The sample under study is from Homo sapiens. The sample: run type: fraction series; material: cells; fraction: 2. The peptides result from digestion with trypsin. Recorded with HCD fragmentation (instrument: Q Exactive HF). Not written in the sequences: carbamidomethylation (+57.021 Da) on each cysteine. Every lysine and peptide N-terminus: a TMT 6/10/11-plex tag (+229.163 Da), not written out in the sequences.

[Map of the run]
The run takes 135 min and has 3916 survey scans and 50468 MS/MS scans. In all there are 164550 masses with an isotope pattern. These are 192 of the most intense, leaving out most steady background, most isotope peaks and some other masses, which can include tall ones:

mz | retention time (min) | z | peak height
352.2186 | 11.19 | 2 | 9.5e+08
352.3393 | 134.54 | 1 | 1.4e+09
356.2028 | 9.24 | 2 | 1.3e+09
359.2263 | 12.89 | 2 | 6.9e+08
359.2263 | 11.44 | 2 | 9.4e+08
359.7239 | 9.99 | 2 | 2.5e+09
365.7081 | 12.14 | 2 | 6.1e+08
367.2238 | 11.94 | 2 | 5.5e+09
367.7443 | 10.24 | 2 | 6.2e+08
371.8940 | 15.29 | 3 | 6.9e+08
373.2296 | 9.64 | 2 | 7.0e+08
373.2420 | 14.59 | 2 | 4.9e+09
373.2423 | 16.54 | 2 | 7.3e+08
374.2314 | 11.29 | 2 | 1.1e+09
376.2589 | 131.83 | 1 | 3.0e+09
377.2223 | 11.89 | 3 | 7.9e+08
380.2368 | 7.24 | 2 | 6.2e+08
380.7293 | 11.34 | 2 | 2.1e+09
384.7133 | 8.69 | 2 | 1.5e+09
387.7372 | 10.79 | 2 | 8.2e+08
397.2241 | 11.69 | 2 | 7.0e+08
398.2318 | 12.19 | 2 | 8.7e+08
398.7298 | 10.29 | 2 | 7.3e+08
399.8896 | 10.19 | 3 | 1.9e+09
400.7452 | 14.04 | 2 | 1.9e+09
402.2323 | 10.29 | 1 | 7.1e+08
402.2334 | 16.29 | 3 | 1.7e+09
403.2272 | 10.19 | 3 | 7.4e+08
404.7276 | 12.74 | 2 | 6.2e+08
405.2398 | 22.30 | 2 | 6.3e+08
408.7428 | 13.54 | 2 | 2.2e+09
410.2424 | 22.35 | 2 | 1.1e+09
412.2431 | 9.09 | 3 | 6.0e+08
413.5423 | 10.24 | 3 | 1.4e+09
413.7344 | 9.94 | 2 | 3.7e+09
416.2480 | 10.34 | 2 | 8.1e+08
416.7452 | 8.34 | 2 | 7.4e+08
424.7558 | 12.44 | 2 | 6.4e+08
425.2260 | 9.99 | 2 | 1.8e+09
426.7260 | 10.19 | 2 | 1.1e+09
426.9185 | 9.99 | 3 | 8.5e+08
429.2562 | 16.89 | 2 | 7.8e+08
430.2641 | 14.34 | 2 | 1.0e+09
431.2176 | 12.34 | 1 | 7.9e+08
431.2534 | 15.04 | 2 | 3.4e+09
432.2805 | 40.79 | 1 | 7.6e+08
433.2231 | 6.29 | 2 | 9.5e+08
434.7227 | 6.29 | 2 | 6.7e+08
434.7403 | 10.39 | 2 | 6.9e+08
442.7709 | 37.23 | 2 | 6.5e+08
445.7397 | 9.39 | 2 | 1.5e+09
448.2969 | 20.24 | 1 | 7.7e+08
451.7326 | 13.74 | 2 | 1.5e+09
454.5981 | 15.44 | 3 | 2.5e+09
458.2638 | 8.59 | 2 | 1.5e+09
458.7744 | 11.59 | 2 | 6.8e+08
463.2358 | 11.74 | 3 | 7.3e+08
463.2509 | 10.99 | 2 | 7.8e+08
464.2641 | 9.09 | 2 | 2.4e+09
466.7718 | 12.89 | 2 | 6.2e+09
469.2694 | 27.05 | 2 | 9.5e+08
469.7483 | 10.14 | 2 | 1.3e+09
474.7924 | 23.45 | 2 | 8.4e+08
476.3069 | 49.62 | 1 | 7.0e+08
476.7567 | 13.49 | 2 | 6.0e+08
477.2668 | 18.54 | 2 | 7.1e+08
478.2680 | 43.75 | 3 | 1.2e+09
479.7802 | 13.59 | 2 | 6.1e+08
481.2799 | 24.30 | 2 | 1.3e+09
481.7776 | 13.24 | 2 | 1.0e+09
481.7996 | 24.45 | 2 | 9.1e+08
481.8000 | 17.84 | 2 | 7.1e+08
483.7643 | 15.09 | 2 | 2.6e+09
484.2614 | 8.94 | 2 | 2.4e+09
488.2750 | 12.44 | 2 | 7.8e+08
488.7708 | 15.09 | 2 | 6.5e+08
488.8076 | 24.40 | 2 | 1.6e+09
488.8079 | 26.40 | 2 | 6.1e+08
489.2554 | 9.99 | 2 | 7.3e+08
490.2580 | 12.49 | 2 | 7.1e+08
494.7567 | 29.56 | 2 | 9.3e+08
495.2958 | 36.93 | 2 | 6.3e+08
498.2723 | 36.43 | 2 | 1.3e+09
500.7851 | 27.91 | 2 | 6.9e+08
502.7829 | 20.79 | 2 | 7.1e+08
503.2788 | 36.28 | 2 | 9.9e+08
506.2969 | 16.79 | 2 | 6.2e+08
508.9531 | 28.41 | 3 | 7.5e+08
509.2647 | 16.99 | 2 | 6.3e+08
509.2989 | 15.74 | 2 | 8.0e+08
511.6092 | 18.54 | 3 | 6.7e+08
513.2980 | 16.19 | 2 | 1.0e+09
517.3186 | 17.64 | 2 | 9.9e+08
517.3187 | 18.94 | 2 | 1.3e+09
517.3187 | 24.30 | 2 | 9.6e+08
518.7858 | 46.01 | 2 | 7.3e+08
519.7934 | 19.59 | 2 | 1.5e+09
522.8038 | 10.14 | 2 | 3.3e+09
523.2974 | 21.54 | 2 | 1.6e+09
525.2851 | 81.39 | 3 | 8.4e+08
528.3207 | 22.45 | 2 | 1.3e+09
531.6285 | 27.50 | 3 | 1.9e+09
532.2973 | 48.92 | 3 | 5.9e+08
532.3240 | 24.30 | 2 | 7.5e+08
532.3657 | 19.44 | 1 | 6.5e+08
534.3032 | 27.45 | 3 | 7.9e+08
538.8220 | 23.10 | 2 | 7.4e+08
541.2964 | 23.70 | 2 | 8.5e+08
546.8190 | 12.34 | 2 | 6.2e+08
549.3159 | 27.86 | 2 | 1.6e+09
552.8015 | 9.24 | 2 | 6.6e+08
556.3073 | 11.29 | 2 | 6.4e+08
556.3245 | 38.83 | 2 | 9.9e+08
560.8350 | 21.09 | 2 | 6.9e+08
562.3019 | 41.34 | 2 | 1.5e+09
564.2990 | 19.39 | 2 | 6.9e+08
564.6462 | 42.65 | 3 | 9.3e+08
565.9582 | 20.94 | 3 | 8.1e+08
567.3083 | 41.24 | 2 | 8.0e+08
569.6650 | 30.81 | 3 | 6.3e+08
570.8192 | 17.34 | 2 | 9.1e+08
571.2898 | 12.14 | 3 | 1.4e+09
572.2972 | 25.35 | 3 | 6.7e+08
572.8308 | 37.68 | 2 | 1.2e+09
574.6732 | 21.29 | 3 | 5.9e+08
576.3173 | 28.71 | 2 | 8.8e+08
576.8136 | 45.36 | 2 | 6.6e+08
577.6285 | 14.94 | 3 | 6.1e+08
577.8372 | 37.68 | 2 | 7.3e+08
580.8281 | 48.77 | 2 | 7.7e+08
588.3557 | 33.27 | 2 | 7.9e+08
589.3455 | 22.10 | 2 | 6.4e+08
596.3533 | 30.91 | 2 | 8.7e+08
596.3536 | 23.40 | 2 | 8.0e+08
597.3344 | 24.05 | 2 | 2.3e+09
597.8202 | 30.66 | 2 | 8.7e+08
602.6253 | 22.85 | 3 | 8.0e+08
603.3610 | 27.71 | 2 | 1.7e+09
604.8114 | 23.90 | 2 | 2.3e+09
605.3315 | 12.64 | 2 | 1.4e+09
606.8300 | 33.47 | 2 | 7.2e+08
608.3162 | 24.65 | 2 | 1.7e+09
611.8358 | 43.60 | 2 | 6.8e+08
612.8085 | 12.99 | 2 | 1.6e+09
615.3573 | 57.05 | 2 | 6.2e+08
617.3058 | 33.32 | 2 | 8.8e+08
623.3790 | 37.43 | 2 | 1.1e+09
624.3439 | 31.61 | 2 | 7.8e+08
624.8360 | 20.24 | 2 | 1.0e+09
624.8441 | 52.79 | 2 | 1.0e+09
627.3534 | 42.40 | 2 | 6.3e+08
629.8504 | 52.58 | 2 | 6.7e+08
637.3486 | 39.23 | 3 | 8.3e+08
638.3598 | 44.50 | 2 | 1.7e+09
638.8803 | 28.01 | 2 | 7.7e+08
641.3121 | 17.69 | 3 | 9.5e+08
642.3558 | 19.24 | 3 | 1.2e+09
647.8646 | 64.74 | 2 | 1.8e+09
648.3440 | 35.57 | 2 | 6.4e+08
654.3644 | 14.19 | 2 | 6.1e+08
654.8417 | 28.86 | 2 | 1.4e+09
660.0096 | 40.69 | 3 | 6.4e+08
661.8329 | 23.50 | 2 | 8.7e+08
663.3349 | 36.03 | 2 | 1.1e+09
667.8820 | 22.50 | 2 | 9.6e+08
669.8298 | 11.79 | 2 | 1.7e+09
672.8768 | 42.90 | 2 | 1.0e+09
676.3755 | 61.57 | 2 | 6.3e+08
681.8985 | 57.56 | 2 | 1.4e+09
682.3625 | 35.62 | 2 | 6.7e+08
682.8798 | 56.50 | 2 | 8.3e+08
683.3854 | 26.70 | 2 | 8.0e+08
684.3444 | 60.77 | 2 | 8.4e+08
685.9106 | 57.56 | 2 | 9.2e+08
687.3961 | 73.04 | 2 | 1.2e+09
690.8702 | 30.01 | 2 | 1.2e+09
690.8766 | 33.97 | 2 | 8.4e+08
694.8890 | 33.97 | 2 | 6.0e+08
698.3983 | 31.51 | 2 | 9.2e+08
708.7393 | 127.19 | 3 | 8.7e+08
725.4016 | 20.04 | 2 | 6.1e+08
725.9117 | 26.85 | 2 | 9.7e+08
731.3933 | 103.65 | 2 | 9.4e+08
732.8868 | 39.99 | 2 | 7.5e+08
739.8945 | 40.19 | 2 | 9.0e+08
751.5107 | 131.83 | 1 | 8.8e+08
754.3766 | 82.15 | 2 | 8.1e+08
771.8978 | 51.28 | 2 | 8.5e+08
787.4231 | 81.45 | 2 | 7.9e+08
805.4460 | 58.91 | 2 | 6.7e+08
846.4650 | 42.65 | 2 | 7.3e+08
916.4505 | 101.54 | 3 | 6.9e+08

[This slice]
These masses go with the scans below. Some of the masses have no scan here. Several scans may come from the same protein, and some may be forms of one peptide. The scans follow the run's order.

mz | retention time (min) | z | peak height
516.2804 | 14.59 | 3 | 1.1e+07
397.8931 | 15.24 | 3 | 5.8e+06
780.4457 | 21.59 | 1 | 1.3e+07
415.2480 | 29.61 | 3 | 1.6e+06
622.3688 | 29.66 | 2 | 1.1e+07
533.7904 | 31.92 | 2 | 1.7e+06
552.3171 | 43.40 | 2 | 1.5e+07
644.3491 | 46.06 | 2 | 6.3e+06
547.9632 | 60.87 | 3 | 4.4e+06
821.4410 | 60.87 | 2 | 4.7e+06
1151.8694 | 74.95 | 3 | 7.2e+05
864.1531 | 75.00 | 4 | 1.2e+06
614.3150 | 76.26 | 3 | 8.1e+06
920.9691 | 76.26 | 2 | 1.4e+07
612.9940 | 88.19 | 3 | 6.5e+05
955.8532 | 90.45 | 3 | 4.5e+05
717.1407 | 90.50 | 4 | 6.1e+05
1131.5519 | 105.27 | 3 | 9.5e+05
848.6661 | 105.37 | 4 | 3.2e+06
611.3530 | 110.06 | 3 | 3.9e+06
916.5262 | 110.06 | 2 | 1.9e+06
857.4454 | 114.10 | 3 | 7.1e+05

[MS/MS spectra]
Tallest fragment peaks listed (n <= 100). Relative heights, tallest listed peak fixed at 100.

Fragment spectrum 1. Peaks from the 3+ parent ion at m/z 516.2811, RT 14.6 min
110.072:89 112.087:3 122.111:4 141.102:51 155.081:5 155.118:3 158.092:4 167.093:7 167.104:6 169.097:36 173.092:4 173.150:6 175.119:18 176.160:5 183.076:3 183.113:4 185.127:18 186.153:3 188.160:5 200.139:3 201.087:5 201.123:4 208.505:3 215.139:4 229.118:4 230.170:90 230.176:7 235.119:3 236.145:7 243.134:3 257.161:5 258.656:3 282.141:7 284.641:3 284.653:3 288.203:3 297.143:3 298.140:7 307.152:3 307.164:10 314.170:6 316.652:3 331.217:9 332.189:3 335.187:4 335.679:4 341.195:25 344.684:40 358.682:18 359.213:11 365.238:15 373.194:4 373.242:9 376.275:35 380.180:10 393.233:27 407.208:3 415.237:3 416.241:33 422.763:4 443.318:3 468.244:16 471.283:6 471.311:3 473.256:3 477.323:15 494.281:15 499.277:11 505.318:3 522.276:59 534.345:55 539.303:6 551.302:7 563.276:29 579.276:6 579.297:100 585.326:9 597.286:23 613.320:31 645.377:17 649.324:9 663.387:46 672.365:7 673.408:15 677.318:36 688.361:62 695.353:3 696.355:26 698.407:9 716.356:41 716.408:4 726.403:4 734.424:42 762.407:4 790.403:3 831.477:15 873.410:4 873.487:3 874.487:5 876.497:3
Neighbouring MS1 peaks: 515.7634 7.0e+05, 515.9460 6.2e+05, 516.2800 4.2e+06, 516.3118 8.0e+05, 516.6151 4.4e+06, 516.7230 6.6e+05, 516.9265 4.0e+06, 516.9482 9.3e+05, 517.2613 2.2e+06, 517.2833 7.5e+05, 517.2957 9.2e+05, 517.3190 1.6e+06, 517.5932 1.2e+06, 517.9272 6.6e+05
Best match: YEGHPAEGTK
Confidence: 99%
Other candidates: -
From: YLP motif-containing protein 1 (YLPM1, P49750)
Annotated peaks: y1 +K (376.275) | y2 +T (477.323) | y3 +G (534.345) | y4 +E (663.387) | y5 +A (734.424) | y6 +P (831.477) | y6(2+) (416.241) | b1 +Y (393.233) | b2 +E (522.276) | b3 +G (579.297) | b4 +H (716.356) | b4(2+) (358.682) | b5(2+) +P (407.208) | y4-H2O (645.377) | y5-H2O (716.408) | a1 (365.238) | a2 (494.281) | a3 (551.302) | a4 (688.361) | int. PA-CO (141.102) | int. PA (169.097) | int. AE-CO (173.092) | int. AE-H2O (183.076) | int. AE (201.087) | int. HP (235.119) | int. PAE (298.140) | immonium H (110.072) | whole tag (230.170)

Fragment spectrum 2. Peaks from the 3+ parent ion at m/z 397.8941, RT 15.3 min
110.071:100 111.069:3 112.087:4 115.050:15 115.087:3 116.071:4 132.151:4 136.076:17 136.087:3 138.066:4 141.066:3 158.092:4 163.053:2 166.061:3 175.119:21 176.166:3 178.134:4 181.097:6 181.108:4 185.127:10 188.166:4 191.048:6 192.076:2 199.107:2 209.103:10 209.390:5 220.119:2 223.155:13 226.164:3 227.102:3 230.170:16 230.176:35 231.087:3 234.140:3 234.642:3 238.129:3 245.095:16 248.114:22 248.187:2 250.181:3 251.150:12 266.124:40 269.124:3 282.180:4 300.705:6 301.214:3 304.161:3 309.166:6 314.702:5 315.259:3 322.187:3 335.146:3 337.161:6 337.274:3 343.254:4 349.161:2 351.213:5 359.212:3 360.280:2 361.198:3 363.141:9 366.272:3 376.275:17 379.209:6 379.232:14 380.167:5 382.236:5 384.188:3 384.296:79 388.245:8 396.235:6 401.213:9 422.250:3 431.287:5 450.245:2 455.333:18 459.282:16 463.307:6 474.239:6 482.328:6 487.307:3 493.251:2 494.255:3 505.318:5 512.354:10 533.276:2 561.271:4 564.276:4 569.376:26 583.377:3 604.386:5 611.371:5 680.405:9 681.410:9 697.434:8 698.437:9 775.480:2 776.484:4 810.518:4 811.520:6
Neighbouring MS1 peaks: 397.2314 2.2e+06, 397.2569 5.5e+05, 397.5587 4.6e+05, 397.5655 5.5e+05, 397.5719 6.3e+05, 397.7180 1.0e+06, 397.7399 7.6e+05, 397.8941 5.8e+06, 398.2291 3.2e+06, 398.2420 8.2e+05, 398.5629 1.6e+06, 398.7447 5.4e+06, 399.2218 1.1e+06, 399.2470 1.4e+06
Best match: IREYPER
Confidence: 90%
Other candidates: -
From: YLP motif-containing protein 1 (YLPM1, P49750)
Annotated peaks: y1 +R (175.119) | y2 +E (304.161) | y3 +P (401.213) | y4 +Y (564.276) | b1 +I (343.254) | b2(2+) +R (250.181) | b3(2+) +E (314.702) | b4(2+) +Y (396.235) | y1-NH3 (158.092) | y3-NH3 (384.188) | b2-NH3 (482.328) | b3-NH3 (611.371) | a1 (315.259) | immonium R-NH3 (112.087) | immonium Y (136.076) | whole tag (230.170)

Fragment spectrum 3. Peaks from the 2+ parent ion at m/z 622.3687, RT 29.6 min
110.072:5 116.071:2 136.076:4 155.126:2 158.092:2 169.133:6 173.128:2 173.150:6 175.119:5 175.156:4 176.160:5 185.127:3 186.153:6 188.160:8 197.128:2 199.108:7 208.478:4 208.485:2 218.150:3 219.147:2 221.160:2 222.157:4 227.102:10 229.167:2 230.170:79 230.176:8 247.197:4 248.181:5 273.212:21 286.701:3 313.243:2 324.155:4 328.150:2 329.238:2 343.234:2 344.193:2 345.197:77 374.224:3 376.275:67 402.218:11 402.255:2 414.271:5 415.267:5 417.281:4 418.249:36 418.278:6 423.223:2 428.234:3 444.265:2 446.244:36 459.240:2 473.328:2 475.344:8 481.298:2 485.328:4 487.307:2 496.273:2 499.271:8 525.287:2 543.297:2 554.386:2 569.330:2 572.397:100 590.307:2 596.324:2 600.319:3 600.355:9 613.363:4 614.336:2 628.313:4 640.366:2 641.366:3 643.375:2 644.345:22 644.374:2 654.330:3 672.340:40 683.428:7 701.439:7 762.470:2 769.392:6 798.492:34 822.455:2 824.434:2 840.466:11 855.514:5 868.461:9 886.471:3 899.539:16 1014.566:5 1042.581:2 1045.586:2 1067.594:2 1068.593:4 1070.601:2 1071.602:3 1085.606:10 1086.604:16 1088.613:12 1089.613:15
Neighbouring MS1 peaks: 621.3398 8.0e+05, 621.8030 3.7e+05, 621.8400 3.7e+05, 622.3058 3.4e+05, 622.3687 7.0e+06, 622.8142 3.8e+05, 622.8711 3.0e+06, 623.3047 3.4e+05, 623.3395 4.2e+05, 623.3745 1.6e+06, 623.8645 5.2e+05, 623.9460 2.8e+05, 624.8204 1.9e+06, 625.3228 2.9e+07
Best match: DTPEPVK
Confidence: 99%
Other candidates: -
From: YLP motif-containing protein 1 (YLPM1, P49750)
Annotated peaks: y1 +K (376.275) | y2 +V (475.344) | y3 +P (572.397) | y4 +E (701.439) | y5 +P (798.492) | y6 +T (899.539) | b1 +D (345.197) | b2 +T (446.244) | b3 +P (543.297) | b4 +E (672.340) | b5 +P (769.392) | b6 +V (868.461) | y3-H2O (554.386) | y4-H2O (683.428) | b2-H2O (428.234) | b3-H2O (525.287) | b4-H2O (654.330) | a2 (418.249) | a4 (644.345) | a6 (840.466) | p-H2O(2+) (613.363) | int. PV-CO (169.133) | int. PV (197.128) | int. TP (199.108) | int. PE (227.102) | int. PEP (324.155) | int. TPE (328.150) | int. PEPV (423.223) | whole tag (230.170)

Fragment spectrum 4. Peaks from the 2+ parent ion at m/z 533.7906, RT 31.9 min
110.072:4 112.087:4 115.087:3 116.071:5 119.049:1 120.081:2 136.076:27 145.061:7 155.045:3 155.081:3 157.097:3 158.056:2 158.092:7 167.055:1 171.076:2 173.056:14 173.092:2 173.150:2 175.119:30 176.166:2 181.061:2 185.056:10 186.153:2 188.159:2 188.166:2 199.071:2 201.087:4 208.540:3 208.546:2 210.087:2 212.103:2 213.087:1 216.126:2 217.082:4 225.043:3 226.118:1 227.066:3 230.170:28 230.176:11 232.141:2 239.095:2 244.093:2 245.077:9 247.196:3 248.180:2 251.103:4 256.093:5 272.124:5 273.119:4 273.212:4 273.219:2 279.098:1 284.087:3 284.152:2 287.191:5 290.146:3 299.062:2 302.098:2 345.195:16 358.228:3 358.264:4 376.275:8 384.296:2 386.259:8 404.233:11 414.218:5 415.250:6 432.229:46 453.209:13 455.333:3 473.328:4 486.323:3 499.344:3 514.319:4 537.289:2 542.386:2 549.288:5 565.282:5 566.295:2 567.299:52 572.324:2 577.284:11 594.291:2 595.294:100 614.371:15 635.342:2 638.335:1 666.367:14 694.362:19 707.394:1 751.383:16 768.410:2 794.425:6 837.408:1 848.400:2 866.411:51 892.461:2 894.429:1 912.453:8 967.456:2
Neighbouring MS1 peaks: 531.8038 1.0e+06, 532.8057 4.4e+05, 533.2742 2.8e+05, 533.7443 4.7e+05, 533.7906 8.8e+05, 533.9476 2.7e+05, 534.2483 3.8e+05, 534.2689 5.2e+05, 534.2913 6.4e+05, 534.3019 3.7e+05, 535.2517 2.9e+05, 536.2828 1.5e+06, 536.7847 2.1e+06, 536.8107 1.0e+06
Best match: GVIDYDR
Confidence: 95%
Other candidates: -
From: YLP motif-containing protein 1 (YLPM1, P49750)
Annotated peaks: y1 +R (175.119) | y2 +D (290.146) | y3 +Y (453.209) | b1 +G (287.191) | b2 +V (386.259) | b3 +I (499.344) | b4 +D (614.371) | b6 +YD (892.461) | y1-NH3 (158.092) | y2-NH3 (273.119) | a2 (358.264) | immonium R-NH3 (112.087) | immonium Y (136.076) | whole tag (230.170)

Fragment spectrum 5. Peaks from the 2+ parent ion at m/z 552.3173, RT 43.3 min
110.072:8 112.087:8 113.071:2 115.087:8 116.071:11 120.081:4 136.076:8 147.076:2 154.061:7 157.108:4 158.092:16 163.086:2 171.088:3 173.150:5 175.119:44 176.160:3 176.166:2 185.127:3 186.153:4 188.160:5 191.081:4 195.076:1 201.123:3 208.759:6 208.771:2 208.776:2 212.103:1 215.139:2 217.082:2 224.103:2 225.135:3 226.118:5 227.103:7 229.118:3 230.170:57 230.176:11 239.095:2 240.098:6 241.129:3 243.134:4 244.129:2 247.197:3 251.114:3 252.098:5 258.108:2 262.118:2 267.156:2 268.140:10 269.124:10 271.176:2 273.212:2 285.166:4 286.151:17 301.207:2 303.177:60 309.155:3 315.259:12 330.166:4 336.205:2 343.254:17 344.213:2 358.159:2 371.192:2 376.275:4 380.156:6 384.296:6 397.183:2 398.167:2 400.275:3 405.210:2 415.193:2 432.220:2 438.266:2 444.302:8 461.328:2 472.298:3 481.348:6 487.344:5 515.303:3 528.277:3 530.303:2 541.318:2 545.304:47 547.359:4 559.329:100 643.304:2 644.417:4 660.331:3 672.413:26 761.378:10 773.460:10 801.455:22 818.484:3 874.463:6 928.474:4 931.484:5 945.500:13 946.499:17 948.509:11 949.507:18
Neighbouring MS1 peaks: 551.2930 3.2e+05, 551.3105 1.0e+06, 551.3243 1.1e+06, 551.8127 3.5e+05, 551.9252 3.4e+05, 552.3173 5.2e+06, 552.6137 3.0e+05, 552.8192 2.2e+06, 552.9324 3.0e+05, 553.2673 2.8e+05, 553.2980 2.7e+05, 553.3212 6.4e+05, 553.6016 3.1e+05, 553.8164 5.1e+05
Best match: LTDLEQR
Confidence: 99%
Other candidates: -
From: 1-phosphatidylinositol 4,5-bisphosphate phosphodiesterase gamma-1 (PLCG1, P19174)
Annotated peaks: y1 +R (175.119) | y2 +Q (303.177) | y3 +E (432.220) | y4 +L (545.304) | y5 +D (660.331) | y6 +T (761.378) | b1 +L (343.254) | b2 +T (444.302) | b3 +D (559.329) | b4 +L (672.413) | b5 +E (801.455) | y1-H2O (157.108) | y1-NH3 (158.092) | y2-H2O (285.166) | y2-NH3 (286.151) | y3-NH3 (415.193) | y4-NH3 (528.277) | y5-NH3 (643.304) | b3-H2O (541.318) | a1 (315.259) | a4 (644.417) | a5 (773.460) | int. DL-CO (201.123) | int. LE-CO (215.139) | int. TD (217.082) | int. DL (229.118) | int. EQ-H2O (240.098) | int. LE (243.134) | int. EQ (258.108) | int. TDL (330.166) | int. DLE (358.159) | int. LEQ (371.192) | immonium R-NH3 (112.087) | whole tag (230.170)

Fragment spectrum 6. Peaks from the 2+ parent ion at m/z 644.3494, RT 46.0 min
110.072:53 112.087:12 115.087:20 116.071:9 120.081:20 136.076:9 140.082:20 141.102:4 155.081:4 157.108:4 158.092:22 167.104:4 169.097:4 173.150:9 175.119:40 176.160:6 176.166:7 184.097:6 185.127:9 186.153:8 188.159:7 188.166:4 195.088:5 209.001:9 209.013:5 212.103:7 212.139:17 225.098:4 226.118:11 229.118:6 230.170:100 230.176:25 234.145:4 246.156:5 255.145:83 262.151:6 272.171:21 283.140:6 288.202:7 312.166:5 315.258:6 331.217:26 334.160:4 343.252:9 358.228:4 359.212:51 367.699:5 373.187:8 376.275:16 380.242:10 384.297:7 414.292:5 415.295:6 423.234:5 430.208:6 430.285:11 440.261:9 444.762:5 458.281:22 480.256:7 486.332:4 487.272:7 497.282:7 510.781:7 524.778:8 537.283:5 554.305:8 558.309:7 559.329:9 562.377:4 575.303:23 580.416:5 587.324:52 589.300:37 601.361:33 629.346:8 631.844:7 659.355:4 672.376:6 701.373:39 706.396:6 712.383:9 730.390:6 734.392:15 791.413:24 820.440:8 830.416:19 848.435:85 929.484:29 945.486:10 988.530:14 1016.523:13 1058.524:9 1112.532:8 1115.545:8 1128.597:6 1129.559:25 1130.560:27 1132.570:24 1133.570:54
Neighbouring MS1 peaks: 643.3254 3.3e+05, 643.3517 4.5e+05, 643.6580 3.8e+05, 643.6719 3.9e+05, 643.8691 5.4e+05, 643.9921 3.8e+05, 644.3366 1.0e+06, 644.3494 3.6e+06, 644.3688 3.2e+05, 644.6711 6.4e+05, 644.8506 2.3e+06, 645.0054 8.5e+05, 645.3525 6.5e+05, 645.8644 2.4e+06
Best match: EVEFGGPAPR
Confidence: 99%
Other candidates: -
From: YLP motif-containing protein 1 (YLPM1, P49750)
Annotated peaks: y1 +R (175.119) | y2 +P (272.171) | y4 +PA (440.261) | y5 +G (497.282) | y6 +G (554.305) | y7 +F (701.373) | y8 +E (830.416) | y9 +V (929.484) | b1 +E (359.212) | b2 +V (458.281) | b3 +E (587.324) | b4 +F (734.392) | b5 +G (791.413) | b6 +G (848.435) | b7 +P (945.486) | b8 +A (1016.523) | y1-H2O (157.108) | y1-NH3 (158.092) | y2-NH3 (255.145) | y4-NH3 (423.234) | y5-NH3 (480.256) | y6-NH3 (537.283) | a1 (331.217) | a2 (430.285) | a3 (559.329) | a4 (706.396) | a6 (820.440) | a8 (988.530) | int. PA-CO (141.102) | int. GP (155.081) | int. PA (169.097) | int. GGP (212.103) | int. GPA (226.118) | int. VE (229.118) | int. GGPA (283.140) | immonium R-NH3 (112.087) | immonium F (120.081) | whole tag (230.170)

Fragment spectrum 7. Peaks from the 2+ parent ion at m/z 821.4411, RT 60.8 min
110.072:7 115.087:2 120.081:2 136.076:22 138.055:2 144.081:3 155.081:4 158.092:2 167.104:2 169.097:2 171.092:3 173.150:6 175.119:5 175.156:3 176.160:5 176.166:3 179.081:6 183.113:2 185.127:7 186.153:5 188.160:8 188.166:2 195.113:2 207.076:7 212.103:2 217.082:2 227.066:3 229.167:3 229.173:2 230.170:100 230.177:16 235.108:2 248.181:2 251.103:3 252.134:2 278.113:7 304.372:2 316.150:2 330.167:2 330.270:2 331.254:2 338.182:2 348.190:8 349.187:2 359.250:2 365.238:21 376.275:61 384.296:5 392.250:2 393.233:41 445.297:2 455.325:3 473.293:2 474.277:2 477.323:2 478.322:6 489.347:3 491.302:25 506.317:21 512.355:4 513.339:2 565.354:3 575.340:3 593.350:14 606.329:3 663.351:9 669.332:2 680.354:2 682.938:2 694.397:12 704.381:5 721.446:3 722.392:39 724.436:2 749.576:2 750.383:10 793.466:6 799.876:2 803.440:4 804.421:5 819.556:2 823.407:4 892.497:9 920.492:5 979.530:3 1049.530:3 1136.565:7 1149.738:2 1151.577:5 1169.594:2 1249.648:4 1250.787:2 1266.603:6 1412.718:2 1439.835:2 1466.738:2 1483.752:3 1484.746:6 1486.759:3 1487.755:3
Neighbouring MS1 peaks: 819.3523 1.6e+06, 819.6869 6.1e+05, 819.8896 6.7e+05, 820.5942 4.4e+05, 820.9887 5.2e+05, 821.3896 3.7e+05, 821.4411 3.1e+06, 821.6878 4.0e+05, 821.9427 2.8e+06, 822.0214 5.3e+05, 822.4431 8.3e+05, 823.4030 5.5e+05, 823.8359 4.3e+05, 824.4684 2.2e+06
Best match: YLSEVASGDN[Deamidated]K
Confidence: 99%
Other candidates: -
From: 14-3-3 protein beta/alpha (YWHAB, P31946)
Annotated peaks: y1 +K (376.275) | y2 +N[Deamidated] (491.302) | y3 +D (606.329) | y4 +G (663.351) | y5 +S (750.383) | y7 +VA (920.492) | y8 +E (1049.530) | y9 +S (1136.565) | y10 +L (1249.648) | b1 +Y (393.233) | b2 +L (506.317) | b3 +S (593.350) | b4 +E (722.392) | b6 +VA (892.497) | b7 +S (979.530) | b9 +GD (1151.577) | b10 +N[Deamidated] (1266.603) | y1-NH3 (359.250) | y2-H2O (473.293) | y2-NH3 (474.277) | b3-H2O (575.340) | b4-H2O (704.381) | a1 (365.238) | a2 (478.322) | a3 (565.354) | a4 (694.397) | int. SE (217.082) | int. SEV (316.150) | int. LSE (330.167) | immonium Y (136.076) | whole tag (230.170)

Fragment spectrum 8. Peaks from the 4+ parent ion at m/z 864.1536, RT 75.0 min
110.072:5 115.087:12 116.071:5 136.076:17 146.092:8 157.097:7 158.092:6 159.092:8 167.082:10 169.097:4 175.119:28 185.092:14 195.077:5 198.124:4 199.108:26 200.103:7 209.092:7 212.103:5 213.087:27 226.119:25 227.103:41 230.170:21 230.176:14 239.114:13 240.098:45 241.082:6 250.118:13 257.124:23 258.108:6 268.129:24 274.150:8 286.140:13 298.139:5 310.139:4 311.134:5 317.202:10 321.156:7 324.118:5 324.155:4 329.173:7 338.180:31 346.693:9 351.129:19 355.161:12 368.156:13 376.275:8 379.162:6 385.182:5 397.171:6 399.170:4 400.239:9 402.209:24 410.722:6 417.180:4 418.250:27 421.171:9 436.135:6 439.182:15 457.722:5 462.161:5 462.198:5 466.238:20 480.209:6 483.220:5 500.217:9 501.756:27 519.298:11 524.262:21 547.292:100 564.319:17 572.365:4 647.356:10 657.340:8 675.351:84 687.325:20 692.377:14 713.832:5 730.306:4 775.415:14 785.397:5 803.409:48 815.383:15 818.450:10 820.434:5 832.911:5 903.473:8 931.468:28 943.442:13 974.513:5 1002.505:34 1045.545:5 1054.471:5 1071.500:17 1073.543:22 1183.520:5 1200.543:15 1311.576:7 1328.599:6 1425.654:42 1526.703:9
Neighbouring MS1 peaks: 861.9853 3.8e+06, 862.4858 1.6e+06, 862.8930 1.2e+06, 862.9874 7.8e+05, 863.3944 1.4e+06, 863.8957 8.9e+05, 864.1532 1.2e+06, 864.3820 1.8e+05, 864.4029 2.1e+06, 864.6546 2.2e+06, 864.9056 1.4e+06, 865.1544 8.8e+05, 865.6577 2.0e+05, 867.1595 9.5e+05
Best match: STEQQQAAPEPDPSTMTPQEQQQYWYR
Confidence: 99%
Other candidates: -
From: YLP motif-containing protein 1 (YLPM1, P49750)
Annotated peaks: y1 +R (175.119) | y2 +Y (338.180) | y3 +W (524.262) | y4 +Y (687.325) | y5 +Q (815.383) | y6 +Q (943.442) | y7 +Q (1071.500) | y8 +E (1200.543) | y9 +Q (1328.599) | y10 +P (1425.654) | y11 +T (1526.703) | b1 +S (317.202) | b2 +T (418.250) | b3 +E (547.292) | b4 +Q (675.351) | b5 +Q (803.409) | b6 +Q (931.468) | b7 +A (1002.505) | b8 +A (1073.543) | y1-NH3 (158.092) | y2-NH3 (321.156) | y7-NH3 (1054.471) | y8-NH3 (1183.520) | y9-NH3 (1311.576) | b2-H2O (400.239) | b4-H2O (657.340) | b5-H2O (785.397) | a3 (519.298) | a4 (647.356) | a5 (775.415) | a6 (903.473) | a7 (974.513) | a8 (1045.545) | int. PS-CO (157.097) | int. PS-H2O (167.082) | int. AP (169.097) | int. PS (185.092) | int. PQ-CO (198.124) | int. TP (199.108) | int. QA (200.103) | int. PE-H2O (209.092) | int. PD (213.087) | int. PQ (226.119) | int. PE (227.103) | int. EQ-H2O (240.098) | int. QQ (257.124) | int. EQ (258.108) | int. PST-H2O (268.129) | int. PST (286.140) | int. APE (298.139) | int. PDP (310.139) | int. PEP (324.155) | int. PQE (355.161) | int. QQQ (385.182) | int. PDPS (397.171) | int. PSTM (417.180) | int. PEPD (439.182) | int. PQEQ (483.220) | immonium Y (136.076) | immonium W (159.092) | whole tag (230.170)

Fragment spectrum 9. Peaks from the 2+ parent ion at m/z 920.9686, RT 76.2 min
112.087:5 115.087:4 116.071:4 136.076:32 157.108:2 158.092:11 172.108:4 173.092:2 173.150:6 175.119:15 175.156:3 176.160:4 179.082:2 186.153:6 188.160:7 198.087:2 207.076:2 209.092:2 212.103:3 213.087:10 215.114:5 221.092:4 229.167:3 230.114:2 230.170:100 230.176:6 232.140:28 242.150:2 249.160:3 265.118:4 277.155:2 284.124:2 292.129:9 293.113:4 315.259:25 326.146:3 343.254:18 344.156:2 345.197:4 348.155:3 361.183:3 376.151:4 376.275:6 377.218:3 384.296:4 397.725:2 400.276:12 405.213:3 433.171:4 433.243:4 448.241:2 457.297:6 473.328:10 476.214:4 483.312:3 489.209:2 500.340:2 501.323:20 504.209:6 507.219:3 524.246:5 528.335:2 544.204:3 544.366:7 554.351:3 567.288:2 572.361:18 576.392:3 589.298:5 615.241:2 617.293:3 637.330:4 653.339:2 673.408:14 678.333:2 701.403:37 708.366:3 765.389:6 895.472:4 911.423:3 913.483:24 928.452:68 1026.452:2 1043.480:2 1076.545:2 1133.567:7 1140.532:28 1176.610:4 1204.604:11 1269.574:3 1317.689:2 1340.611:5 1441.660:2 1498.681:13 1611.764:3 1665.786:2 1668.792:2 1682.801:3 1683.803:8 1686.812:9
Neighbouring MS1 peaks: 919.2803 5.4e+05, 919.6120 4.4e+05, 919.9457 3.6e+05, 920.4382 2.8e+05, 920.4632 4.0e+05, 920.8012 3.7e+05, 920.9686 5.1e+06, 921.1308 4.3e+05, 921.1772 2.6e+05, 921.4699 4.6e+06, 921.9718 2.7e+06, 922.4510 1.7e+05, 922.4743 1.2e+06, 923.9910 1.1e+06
Best match: IGTAEPDYGALYEGR
Confidence: 99%
Other candidates: -
From: 1-phosphatidylinositol 4,5-bisphosphate phosphodiesterase gamma-1 (PLCG1, P19174)
Annotated peaks: y1 +R (175.119) | y2 +G (232.140) | y3 +E (361.183) | y4 +Y (524.246) | y5 +L (637.330) | y6 +A (708.366) | y7 +G (765.389) | y8 +Y (928.452) | y9 +D (1043.480) | y10 +P (1140.532) | y11 +E (1269.574) | y12 +A (1340.611) | y13 +T (1441.660) | y14 +G (1498.681) | b1 +I (343.254) | b2 +G (400.276) | b3 +T (501.323) | b4 +A (572.361) | b5 +E (701.403) | b7 +PD (913.483) | b8 +Y (1076.545) | b9 +G (1133.567) | b10 +A (1204.604) | b11 +L (1317.689) | y1-H2O (157.108) | y1-NH3 (158.092) | y2-NH3 (215.114) | y3-NH3 (344.156) | y4-NH3 (507.219) | y8-NH3 (911.423) | y9-NH3 (1026.452) | b3-H2O (483.312) | b4-H2O (554.351) | b7-H2O (895.472) | a1 (315.259) | a3 (473.328) | a4 (544.366) | a5 (673.408) | a10 (1176.610) | int. TA (173.092) | int. GTA-H2O (212.103) | int. PD (213.087) | int. YG (221.092) | int. GTA (230.114) | int. GAL (242.150) | int. LY-CO (249.160) | int. YE-CO (265.118) | int. LY (277.155) | int. YGA (292.129) | int. YE (293.113) | int. PDY (376.151) | int. YGAL (405.213) | int. PDYG (433.171) | int. PDYGA (504.209) | int. PDYGAL (617.293) | immonium R-NH3 (112.087) | immonium Y (136.076) | whole tag (230.170)

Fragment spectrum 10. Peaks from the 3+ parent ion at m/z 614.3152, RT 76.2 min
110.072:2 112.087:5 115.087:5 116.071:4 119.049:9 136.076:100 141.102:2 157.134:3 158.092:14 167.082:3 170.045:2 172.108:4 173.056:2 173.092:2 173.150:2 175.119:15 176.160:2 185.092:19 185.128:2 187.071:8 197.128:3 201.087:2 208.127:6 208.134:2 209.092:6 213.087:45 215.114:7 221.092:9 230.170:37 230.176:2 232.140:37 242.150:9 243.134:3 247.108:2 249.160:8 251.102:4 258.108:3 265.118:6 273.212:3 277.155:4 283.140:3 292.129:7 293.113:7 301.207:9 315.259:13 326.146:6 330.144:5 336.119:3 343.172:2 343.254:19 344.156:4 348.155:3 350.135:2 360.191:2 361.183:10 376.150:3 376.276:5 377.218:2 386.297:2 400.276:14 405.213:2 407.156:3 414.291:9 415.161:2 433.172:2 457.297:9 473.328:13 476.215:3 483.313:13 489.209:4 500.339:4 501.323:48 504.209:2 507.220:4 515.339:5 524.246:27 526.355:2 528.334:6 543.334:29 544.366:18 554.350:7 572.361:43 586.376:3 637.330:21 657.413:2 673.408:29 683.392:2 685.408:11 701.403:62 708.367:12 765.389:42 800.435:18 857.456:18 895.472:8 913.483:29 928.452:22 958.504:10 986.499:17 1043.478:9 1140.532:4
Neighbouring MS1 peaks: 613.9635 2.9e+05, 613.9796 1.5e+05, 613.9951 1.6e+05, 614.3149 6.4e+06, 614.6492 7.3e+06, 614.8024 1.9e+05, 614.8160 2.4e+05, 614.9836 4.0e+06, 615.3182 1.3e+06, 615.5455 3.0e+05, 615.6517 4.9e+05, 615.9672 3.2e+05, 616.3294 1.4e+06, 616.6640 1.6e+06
Same neutral mass as scan 9, in a different charge state and at about the same time. The peaks in common include scan 9's y3, y4, y5, y6, y7, y8, y9 and y10.
Best match: IGTAEPDYGALYEGR
Confidence: 99%
Other candidates: -
From: 1-phosphatidylinositol 4,5-bisphosphate phosphodiesterase gamma-1 (PLCG1, P19174)
Annotated peaks: y1 +R (175.119) | y2 +G (232.140) | y3 +E (361.183) | y4 +Y (524.246) | y5 +L (637.330) | y6 +A (708.367) | y7 +G (765.389) | y8 +Y (928.452) | y9 +D (1043.478) | y10 +P (1140.532) | b1 +I (343.254) | b2 +G (400.276) | b3 +T (501.323) | b4 +A (572.361) | b5 +E (701.403) | b7 +PD (913.483) | y1-NH3 (158.092) | y2-NH3 (215.114) | y3-H2O (343.172) | y3-NH3 (344.156) | y4-NH3 (507.220) | b3-H2O (483.313) | b4-H2O (554.350) | b5-H2O (683.392) | b7-H2O (895.472) | a1 (315.259) | a3 (473.328) | a4 (544.366) | a5 (673.408) | int. AL-CO (157.134) | int. TA (173.092) | int. PD-CO (185.092) | int. AL (185.128) | int. EG (187.071) | int. AE (201.087) | int. PD (213.087) | int. YG (221.092) | int. GAL (242.150) | int. LY-CO (249.160) | int. YE-CO (265.118) | int. LY (277.155) | int. YGA (292.129) | int. YE (293.113) | int. DYG (336.119) | int. YEG (350.135) | int. PDY (376.150) | int. YGAL (405.213) | int. DYGA (407.156) | int. PDYG (433.172) | int. PDYGA (504.209) | immonium R-NH3 (112.087) | immonium Y (136.076) | whole tag (230.170)

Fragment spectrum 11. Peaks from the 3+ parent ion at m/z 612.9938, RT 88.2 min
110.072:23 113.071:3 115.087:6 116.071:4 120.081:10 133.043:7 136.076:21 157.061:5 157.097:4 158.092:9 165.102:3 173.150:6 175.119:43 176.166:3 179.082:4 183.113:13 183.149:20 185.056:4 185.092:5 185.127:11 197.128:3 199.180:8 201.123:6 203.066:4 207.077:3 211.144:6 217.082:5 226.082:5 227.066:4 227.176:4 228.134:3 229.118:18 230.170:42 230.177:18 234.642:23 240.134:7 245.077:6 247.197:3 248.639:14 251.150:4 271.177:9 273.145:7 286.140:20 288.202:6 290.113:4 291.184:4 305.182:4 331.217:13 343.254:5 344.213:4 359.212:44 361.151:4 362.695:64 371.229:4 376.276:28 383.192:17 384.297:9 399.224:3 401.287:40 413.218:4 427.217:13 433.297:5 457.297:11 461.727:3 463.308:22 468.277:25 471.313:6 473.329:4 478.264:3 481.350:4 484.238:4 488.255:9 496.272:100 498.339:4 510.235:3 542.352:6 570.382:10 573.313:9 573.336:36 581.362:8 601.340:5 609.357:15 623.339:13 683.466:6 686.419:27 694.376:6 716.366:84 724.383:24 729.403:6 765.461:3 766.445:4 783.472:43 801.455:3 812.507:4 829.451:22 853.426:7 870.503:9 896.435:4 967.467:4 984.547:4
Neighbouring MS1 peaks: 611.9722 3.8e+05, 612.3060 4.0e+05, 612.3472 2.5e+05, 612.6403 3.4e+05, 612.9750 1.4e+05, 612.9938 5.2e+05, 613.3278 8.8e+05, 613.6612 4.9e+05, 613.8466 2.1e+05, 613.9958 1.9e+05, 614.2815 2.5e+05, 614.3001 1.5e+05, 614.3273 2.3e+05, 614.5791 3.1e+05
Best match: EHLDENSPLGDLLR
Confidence: 99%
Other candidates: -
From: 1-phosphatidylinositol 4,5-bisphosphate phosphodiesterase gamma-1 (PLCG1, P19174)
Annotated peaks: y1 +R (175.119) | y2 +L (288.202) | y3 +L (401.287) | y5 +GD (573.336) | y6 +L (686.419) | y7 +P (783.472) | y8 +S (870.503) | y9 +N (984.547) | b1 +E (359.212) | b2 +H (496.272) | b2(2+) (248.639) | b3 +L (609.357) | b3(2+) (305.182) | b4 +D (724.383) | b4(2+) (362.695) | b5 +E (853.426) | b5(2+) (427.217) | b6 +N (967.467) | b6(2+) (484.238) | y1-NH3 (158.092) | y2-NH3 (271.177) | y7-H2O (765.461) | y7-NH3 (766.445) | b2-H2O (478.264) | a1 (331.217) | a2 (468.277) | a3 (581.362) | int. SP-CO (157.097) | int. PL-CO (183.149) | int. SP (185.092) | int. LL-CO (199.180) | int. LD-CO (201.123) | int. PL (211.144) | int. DE-CO (217.082) | int. DE-H2O (227.066) | int. LL (227.176) | int. LD (229.118) | int. DE (245.077) | int. HL (251.150) | int. LGD (286.140) | int. PLGD (383.192) | int. LGDL (399.224) | immonium H (110.072) | whole tag (230.170)
Apparently also in the isolation window: EEIDILSDACSK [z=3] - y1 (376.276) | y2 (463.308) | b2 (488.255) | b3 (601.340) | y3 (623.339) | y4 (694.376) | b4 (716.366) | b5 (829.451) | y6 (896.435)

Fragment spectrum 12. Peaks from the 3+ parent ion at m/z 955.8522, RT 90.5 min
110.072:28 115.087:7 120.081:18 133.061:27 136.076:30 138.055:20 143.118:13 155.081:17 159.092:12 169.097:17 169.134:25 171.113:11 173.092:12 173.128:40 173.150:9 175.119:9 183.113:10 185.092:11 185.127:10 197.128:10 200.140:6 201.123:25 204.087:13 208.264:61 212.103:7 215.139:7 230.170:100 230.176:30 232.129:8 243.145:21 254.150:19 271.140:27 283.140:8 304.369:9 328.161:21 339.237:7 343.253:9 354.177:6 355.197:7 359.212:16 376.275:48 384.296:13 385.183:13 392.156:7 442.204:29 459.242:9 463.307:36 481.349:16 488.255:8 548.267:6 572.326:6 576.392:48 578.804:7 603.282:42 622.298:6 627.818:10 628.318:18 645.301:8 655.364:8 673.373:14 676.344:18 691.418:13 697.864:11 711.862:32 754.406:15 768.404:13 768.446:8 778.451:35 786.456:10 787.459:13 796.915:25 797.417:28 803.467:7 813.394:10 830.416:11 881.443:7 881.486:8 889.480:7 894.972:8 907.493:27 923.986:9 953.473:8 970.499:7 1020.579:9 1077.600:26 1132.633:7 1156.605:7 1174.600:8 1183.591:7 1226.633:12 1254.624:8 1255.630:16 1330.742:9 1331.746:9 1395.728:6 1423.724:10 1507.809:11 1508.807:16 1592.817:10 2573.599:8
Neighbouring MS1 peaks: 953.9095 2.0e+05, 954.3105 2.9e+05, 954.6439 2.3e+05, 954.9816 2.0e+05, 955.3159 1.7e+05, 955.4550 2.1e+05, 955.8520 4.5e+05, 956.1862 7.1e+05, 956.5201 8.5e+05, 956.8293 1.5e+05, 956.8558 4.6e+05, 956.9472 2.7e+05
Best match: EEDARPNAAAPALGPVGLESDLSK
Confidence: 99%
Other candidates: -
From: Rho GTPase-activating protein 27 (ARHGAP27, Q6ZUM4)
Annotated peaks: y1 +K (376.275) | y2 +S (463.307) | y3 +L (576.392) | y4 +D (691.418) | y5 +S (778.451) | y6 +E (907.493) | y7 +L (1020.579) | y8 +G (1077.600) | y11 +GPV (1330.742) | b1 +E (359.212) | b2 +E (488.255) | b3 +D (603.282) | b5 +AR (830.416) | b9 (1183.591) | b10 +A (1254.624) | b10(2+) (627.818) | b11(2+) +P (676.344) | b12(2+) +A (711.862) | b13(2+) +L (768.404) | b14 +G (1592.817) | b14(2+) (796.915) | b16(2+) +PV (894.972) | y6-H2O (889.480) | b5-NH3 (813.394) | b8-NH3(2+) (548.267) | a10 (1226.633) | int. GPV (254.150) | int. PNA (283.140) | int. NAAA (328.161) | int. PNAA (354.177) | whole tag (230.170) | b14(2+)+i (797.417) | y11+i (1331.746)

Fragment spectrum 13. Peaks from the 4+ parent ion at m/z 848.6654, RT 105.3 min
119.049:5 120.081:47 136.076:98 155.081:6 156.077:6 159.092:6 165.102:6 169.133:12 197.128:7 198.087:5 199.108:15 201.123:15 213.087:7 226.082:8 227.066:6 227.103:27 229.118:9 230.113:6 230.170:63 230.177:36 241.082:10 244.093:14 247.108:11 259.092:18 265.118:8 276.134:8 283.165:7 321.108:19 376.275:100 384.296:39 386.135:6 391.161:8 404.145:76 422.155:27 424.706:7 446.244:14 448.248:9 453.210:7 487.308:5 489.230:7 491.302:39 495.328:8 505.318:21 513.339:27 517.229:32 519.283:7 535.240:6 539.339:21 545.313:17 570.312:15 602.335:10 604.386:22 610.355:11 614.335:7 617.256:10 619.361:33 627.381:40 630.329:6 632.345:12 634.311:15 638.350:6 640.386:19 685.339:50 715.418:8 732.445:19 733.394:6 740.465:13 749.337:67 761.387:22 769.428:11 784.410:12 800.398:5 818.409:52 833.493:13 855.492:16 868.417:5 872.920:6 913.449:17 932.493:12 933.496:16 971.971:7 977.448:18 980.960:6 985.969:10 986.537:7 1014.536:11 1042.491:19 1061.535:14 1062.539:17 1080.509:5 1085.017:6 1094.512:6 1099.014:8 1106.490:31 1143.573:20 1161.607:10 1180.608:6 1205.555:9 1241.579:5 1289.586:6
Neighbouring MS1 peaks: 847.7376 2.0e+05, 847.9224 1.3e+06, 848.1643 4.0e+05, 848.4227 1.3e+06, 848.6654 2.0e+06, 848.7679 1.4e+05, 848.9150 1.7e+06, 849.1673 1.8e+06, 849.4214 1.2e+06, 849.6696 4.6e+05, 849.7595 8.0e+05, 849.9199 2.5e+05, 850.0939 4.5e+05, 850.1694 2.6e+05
Best match: SEVSEGPVEPSNWDQNVQSMETQIDK
Confidence: 99%
Other candidates: -
From: YLP motif-containing protein 1 (YLPM1, P49750)
Annotated peaks: y1 +K (376.275) | y2 +D (491.302) | y3 +I (604.386) | y4 +Q (732.445) | y5 +T (833.493) | y8 +SME (1180.608) | b2 +SE (446.244) | b3 +V (545.313) | b4 +S (632.345) | b5 +E (761.387) | b6 +G (818.409) | b8 +PV (1014.536) | b9 +E (1143.573) | y4-NH3 (715.418) | b4-H2O (614.335) | b6-H2O (800.398) | a5 (733.394) | a8 (986.537) | immonium W (159.092) | whole tag (230.170)

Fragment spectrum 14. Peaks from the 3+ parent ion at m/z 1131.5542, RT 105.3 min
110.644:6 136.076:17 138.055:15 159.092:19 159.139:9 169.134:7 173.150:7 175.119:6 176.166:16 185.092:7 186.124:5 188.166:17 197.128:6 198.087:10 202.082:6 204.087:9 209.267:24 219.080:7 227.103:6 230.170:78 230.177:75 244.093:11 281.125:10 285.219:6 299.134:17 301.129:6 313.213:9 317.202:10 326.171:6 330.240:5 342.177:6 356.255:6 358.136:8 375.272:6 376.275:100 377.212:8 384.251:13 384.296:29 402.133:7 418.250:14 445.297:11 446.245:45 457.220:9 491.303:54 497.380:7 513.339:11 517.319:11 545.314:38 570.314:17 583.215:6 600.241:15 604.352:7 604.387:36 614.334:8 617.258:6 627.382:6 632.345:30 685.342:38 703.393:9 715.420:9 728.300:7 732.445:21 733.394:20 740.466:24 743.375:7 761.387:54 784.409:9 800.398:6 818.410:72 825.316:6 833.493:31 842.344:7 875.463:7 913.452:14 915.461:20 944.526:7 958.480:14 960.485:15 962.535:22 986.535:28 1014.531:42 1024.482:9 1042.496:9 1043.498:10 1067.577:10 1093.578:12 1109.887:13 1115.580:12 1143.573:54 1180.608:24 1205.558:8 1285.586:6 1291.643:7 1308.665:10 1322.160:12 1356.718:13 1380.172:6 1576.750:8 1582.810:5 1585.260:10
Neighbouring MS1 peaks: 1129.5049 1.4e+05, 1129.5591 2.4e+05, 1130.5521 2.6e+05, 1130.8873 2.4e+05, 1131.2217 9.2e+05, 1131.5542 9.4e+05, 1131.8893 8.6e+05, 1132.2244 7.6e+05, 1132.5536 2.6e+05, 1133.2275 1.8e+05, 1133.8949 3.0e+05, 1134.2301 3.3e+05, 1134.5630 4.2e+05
Best match: SEVSEGPVEPSNWDQNVQSMETQIDK with an M+1 precursor
Confidence: 99%
Other candidates: -
From: YLP motif-containing protein 1 (YLPM1, P49750)
Annotated peaks: y1 +K (376.275) | y2 +D (491.303) | y3 +I (604.387) | y4 +Q (732.445) | y5 +T (833.493) | y6 +E (962.535) | y7 +M (1093.578) | y8 +S (1180.608) | y9 +Q (1308.665) | b1 +S (317.202) | b2 +E (446.245) | b3 +V (545.314) | b4 +S (632.345) | b5 +E (761.387) | b6 +G (818.410) | b7 +P (915.461) | b8 +V (1014.531) | b9 +E (1143.573) | y4-NH3 (715.420) | y6-H2O (944.526) | y9-NH3 (1291.643) | y15-NH3(2+) (1024.482) | b4-H2O (614.334) | b5-H2O (743.375) | b6-H2O (800.398) | a2 (418.250) | a3 (517.319) | a4 (604.352) | a5 (733.394) | a8 (986.535) | a9 (1115.580) | int. PV-CO (169.134) | int. PS (185.092) | int. PV (197.128) | int. SN (202.082) | int. SM (219.080) | int. EP (227.103) | int. DQ (244.093) | int. PSN-H2O (281.125) | int. PSN (299.134) | int. NW (301.129) | int. PVE (326.171) | int. QNV (342.177) | int. DQN (358.136) | int. PSNWD (600.241) | int. PSNWDQ (728.300) | immonium W (159.092) | whole tag (230.170)

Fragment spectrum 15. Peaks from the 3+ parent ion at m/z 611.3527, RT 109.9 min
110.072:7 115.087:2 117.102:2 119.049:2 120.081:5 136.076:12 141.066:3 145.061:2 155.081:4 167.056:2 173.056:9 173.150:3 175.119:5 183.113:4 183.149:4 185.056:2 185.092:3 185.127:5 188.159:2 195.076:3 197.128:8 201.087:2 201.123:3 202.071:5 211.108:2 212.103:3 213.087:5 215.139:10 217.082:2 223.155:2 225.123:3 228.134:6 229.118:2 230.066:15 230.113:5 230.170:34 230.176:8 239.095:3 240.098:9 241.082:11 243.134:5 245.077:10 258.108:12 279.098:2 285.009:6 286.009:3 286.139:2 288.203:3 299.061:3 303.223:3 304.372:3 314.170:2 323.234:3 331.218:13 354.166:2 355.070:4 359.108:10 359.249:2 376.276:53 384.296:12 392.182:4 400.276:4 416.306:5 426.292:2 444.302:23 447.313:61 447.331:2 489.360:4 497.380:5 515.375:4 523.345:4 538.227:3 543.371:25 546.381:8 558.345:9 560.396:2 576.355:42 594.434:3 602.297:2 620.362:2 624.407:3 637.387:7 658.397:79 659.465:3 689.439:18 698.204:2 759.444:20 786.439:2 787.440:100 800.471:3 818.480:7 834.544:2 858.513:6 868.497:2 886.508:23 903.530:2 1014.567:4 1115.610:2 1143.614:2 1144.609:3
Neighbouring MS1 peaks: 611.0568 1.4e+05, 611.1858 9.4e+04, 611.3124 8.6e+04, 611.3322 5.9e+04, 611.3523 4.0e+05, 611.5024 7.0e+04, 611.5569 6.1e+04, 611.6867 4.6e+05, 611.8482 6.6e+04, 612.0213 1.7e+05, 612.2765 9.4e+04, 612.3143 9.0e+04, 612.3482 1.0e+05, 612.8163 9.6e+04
Best match: TLVDEVQELEAK
Confidence: 99%
Other candidates: -
From: Phospholipid-transporting ATPase IA (ATP8A1, Q9Y2Q0)
Annotated peaks: y1 +K (376.276) | y2 +A (447.313) | y3 +E (576.355) | y4 +L (689.439) | y5 +E (818.480) | b1 +T (331.218) | b2 +L (444.302) | b3 +V (543.371) | b4 +D (658.397) | b5 +E (787.440) | b6 +V (886.508) | b7 +Q (1014.567) | b8 +E (1143.614) | y1-NH3 (359.249) | y3-H2O (558.345) | y5-H2O (800.471) | b2-H2O (426.292) | b6-H2O (868.497) | a1 (303.223) | a2 (416.306) | a3 (515.375) | a5 (759.444) | a6 (858.513) | a8 (1115.610) | int. EA (201.087) | int. EV-CO (201.123) | int. EV-H2O (211.108) | int. EL-CO (215.139) | int. DE-CO (217.082) | int. EL-H2O (225.123) | int. VQ (228.134) | int. EV (229.118) | int. QE-CO (230.113) | int. QE-H2O (240.098) | int. EL (243.134) | int. DE (245.077) | int. QE (258.108) | int. LEA (314.170) | whole tag (230.170) | b8+i (1144.609)

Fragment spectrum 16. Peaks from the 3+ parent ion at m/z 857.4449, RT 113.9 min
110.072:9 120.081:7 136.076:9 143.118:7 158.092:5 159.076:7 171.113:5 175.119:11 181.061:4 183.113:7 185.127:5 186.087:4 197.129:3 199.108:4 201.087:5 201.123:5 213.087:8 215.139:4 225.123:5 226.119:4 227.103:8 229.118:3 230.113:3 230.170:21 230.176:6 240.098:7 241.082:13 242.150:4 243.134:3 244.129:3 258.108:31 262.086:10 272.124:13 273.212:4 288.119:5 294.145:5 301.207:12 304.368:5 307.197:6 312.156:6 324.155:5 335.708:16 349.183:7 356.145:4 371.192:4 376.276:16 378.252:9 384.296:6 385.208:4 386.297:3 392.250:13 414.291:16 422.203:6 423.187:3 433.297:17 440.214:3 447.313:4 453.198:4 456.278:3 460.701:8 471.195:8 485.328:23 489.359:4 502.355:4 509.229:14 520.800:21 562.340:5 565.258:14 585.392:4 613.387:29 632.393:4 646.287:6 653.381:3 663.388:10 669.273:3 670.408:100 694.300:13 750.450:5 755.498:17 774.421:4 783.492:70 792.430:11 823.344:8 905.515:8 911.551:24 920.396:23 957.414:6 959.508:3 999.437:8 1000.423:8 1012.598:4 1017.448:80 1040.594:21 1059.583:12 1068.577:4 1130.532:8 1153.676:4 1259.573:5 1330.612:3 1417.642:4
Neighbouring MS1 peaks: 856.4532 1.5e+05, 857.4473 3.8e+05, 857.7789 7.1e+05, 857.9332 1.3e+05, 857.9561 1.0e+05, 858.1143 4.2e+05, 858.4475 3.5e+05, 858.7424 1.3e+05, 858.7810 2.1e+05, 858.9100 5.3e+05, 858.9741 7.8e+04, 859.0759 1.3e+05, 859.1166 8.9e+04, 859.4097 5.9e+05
Best match: AIAQGIQELSAELPPEESESSR
Confidence: 99%
Other candidates: -
From: Rho GTPase-activating protein 27 (ARHGAP27, Q6ZUM4)
Annotated peaks: y1 +R (175.119) | y3 +SS (349.183) | y5 +SE (565.258) | y6 +E (694.300) | y7 +E (823.344) | y8 +P (920.396) | y8(2+) (460.701) | y9 +P (1017.448) | y9(2+) (509.229) | y10 +L (1130.532) | y11 +E (1259.573) | y12 +A (1330.612) | y13 +S (1417.642) | b1 +A (301.207) | b2 +I (414.291) | b3 +A (485.328) | b4 +Q (613.387) | b5 +G (670.408) | b6 +I (783.492) | b7 +Q (911.551) | b8 +E (1040.594) | b9 +L (1153.676) | y1-NH3 (158.092) | y9-H2O (999.437) | y9-NH3 (1000.423) | b5-NH3 (653.381) | a1 (273.212) | a2 (386.297) | a4 (585.392) | a6 (755.498) | a8 (1012.598) | int. GI-CO (143.118) | int. SA (159.076) | int. GI (171.113) | int. LS-H2O (183.113) | int. IA (185.127) | int. QG (186.087) | int. PE-CO (199.108) | int. AE (201.087) | int. LS (201.123) | int. EL-CO (215.139) | int. EL-H2O (225.123) | int. PE (227.103) | int. QE-CO (230.113) | int. QE-H2O (240.098) | int. IQ (242.150) | int. EL (243.134) | int. QE (258.108) | int. SAE (288.119) | int. PPE (324.155) | int. PEE (356.145) | int. IQE (371.192) | int. PPEE (453.198) | int. PPEESE (669.273) | whole tag (230.170)

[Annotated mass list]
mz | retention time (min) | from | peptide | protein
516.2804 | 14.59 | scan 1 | YEGHPAEGTK | YLPM1
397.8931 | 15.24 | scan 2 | IREYPER | YLPM1
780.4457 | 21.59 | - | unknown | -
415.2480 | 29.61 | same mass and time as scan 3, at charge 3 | DTPEPVK | YLPM1
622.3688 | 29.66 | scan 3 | DTPEPVK | YLPM1
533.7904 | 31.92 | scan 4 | GVIDYDR | YLPM1
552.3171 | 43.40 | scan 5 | LTDLEQR | PLCG1
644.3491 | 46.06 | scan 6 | EVEFGGPAPR | YLPM1
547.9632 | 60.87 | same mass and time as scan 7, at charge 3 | YLSEVASGDN[Deamidated]K | YWHAB
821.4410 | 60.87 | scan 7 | YLSEVASGDN[Deamidated]K | YWHAB
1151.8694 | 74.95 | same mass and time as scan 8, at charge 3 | STEQQQAAPEPDPSTMTPQEQQQYWYR | YLPM1
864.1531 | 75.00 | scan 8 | STEQQQAAPEPDPSTMTPQEQQQYWYR | YLPM1
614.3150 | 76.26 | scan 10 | IGTAEPDYGALYEGR | PLCG1
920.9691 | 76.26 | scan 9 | IGTAEPDYGALYEGR | PLCG1
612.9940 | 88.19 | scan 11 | EHLDENSPLGDLLR | PLCG1
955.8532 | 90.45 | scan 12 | EEDARPNAAAPALGPVGLESDLSK | ARHGAP27
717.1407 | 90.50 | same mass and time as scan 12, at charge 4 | EEDARPNAAAPALGPVGLESDLSK | ARHGAP27
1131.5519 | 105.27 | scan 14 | SEVSEGPVEPSNWDQNVQSMETQIDK with an M+1 precursor | YLPM1
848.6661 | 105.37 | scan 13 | SEVSEGPVEPSNWDQNVQSMETQIDK | YLPM1
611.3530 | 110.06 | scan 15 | TLVDEVQELEAK | ATP8A1
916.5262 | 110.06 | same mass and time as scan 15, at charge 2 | TLVDEVQELEAK | ATP8A1
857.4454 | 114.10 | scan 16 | AIAQGIQELSAELPPEESESSR | ARHGAP27

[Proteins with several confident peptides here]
- Scans 1, 2, 3, 4, 6, 8, 13 and 14: 7 peptides of YLP motif-containing protein 1 (YLPM1, P49750). These scans cover residues 273-299, 325-331, 797-806, 912-937, 1373-1379, 1724-1730 and 1858-1867 of its 2146 residues.
- Scans 5, 9, 10 and 11: 3 peptides of 1-phosphatidylinositol 4,5-bisphosphate phosphodiesterase gamma-1 (PLCG1, P19174). These scans cover residues 198-204, 764-778 and 860-873 of its 1290 residues.
- Scans 12 and 16: 2 peptides of Rho GTPase-activating protein 27 (ARHGAP27, Q6ZUM4). These scans cover residues 606-627 and 643-666 of its 889 residues.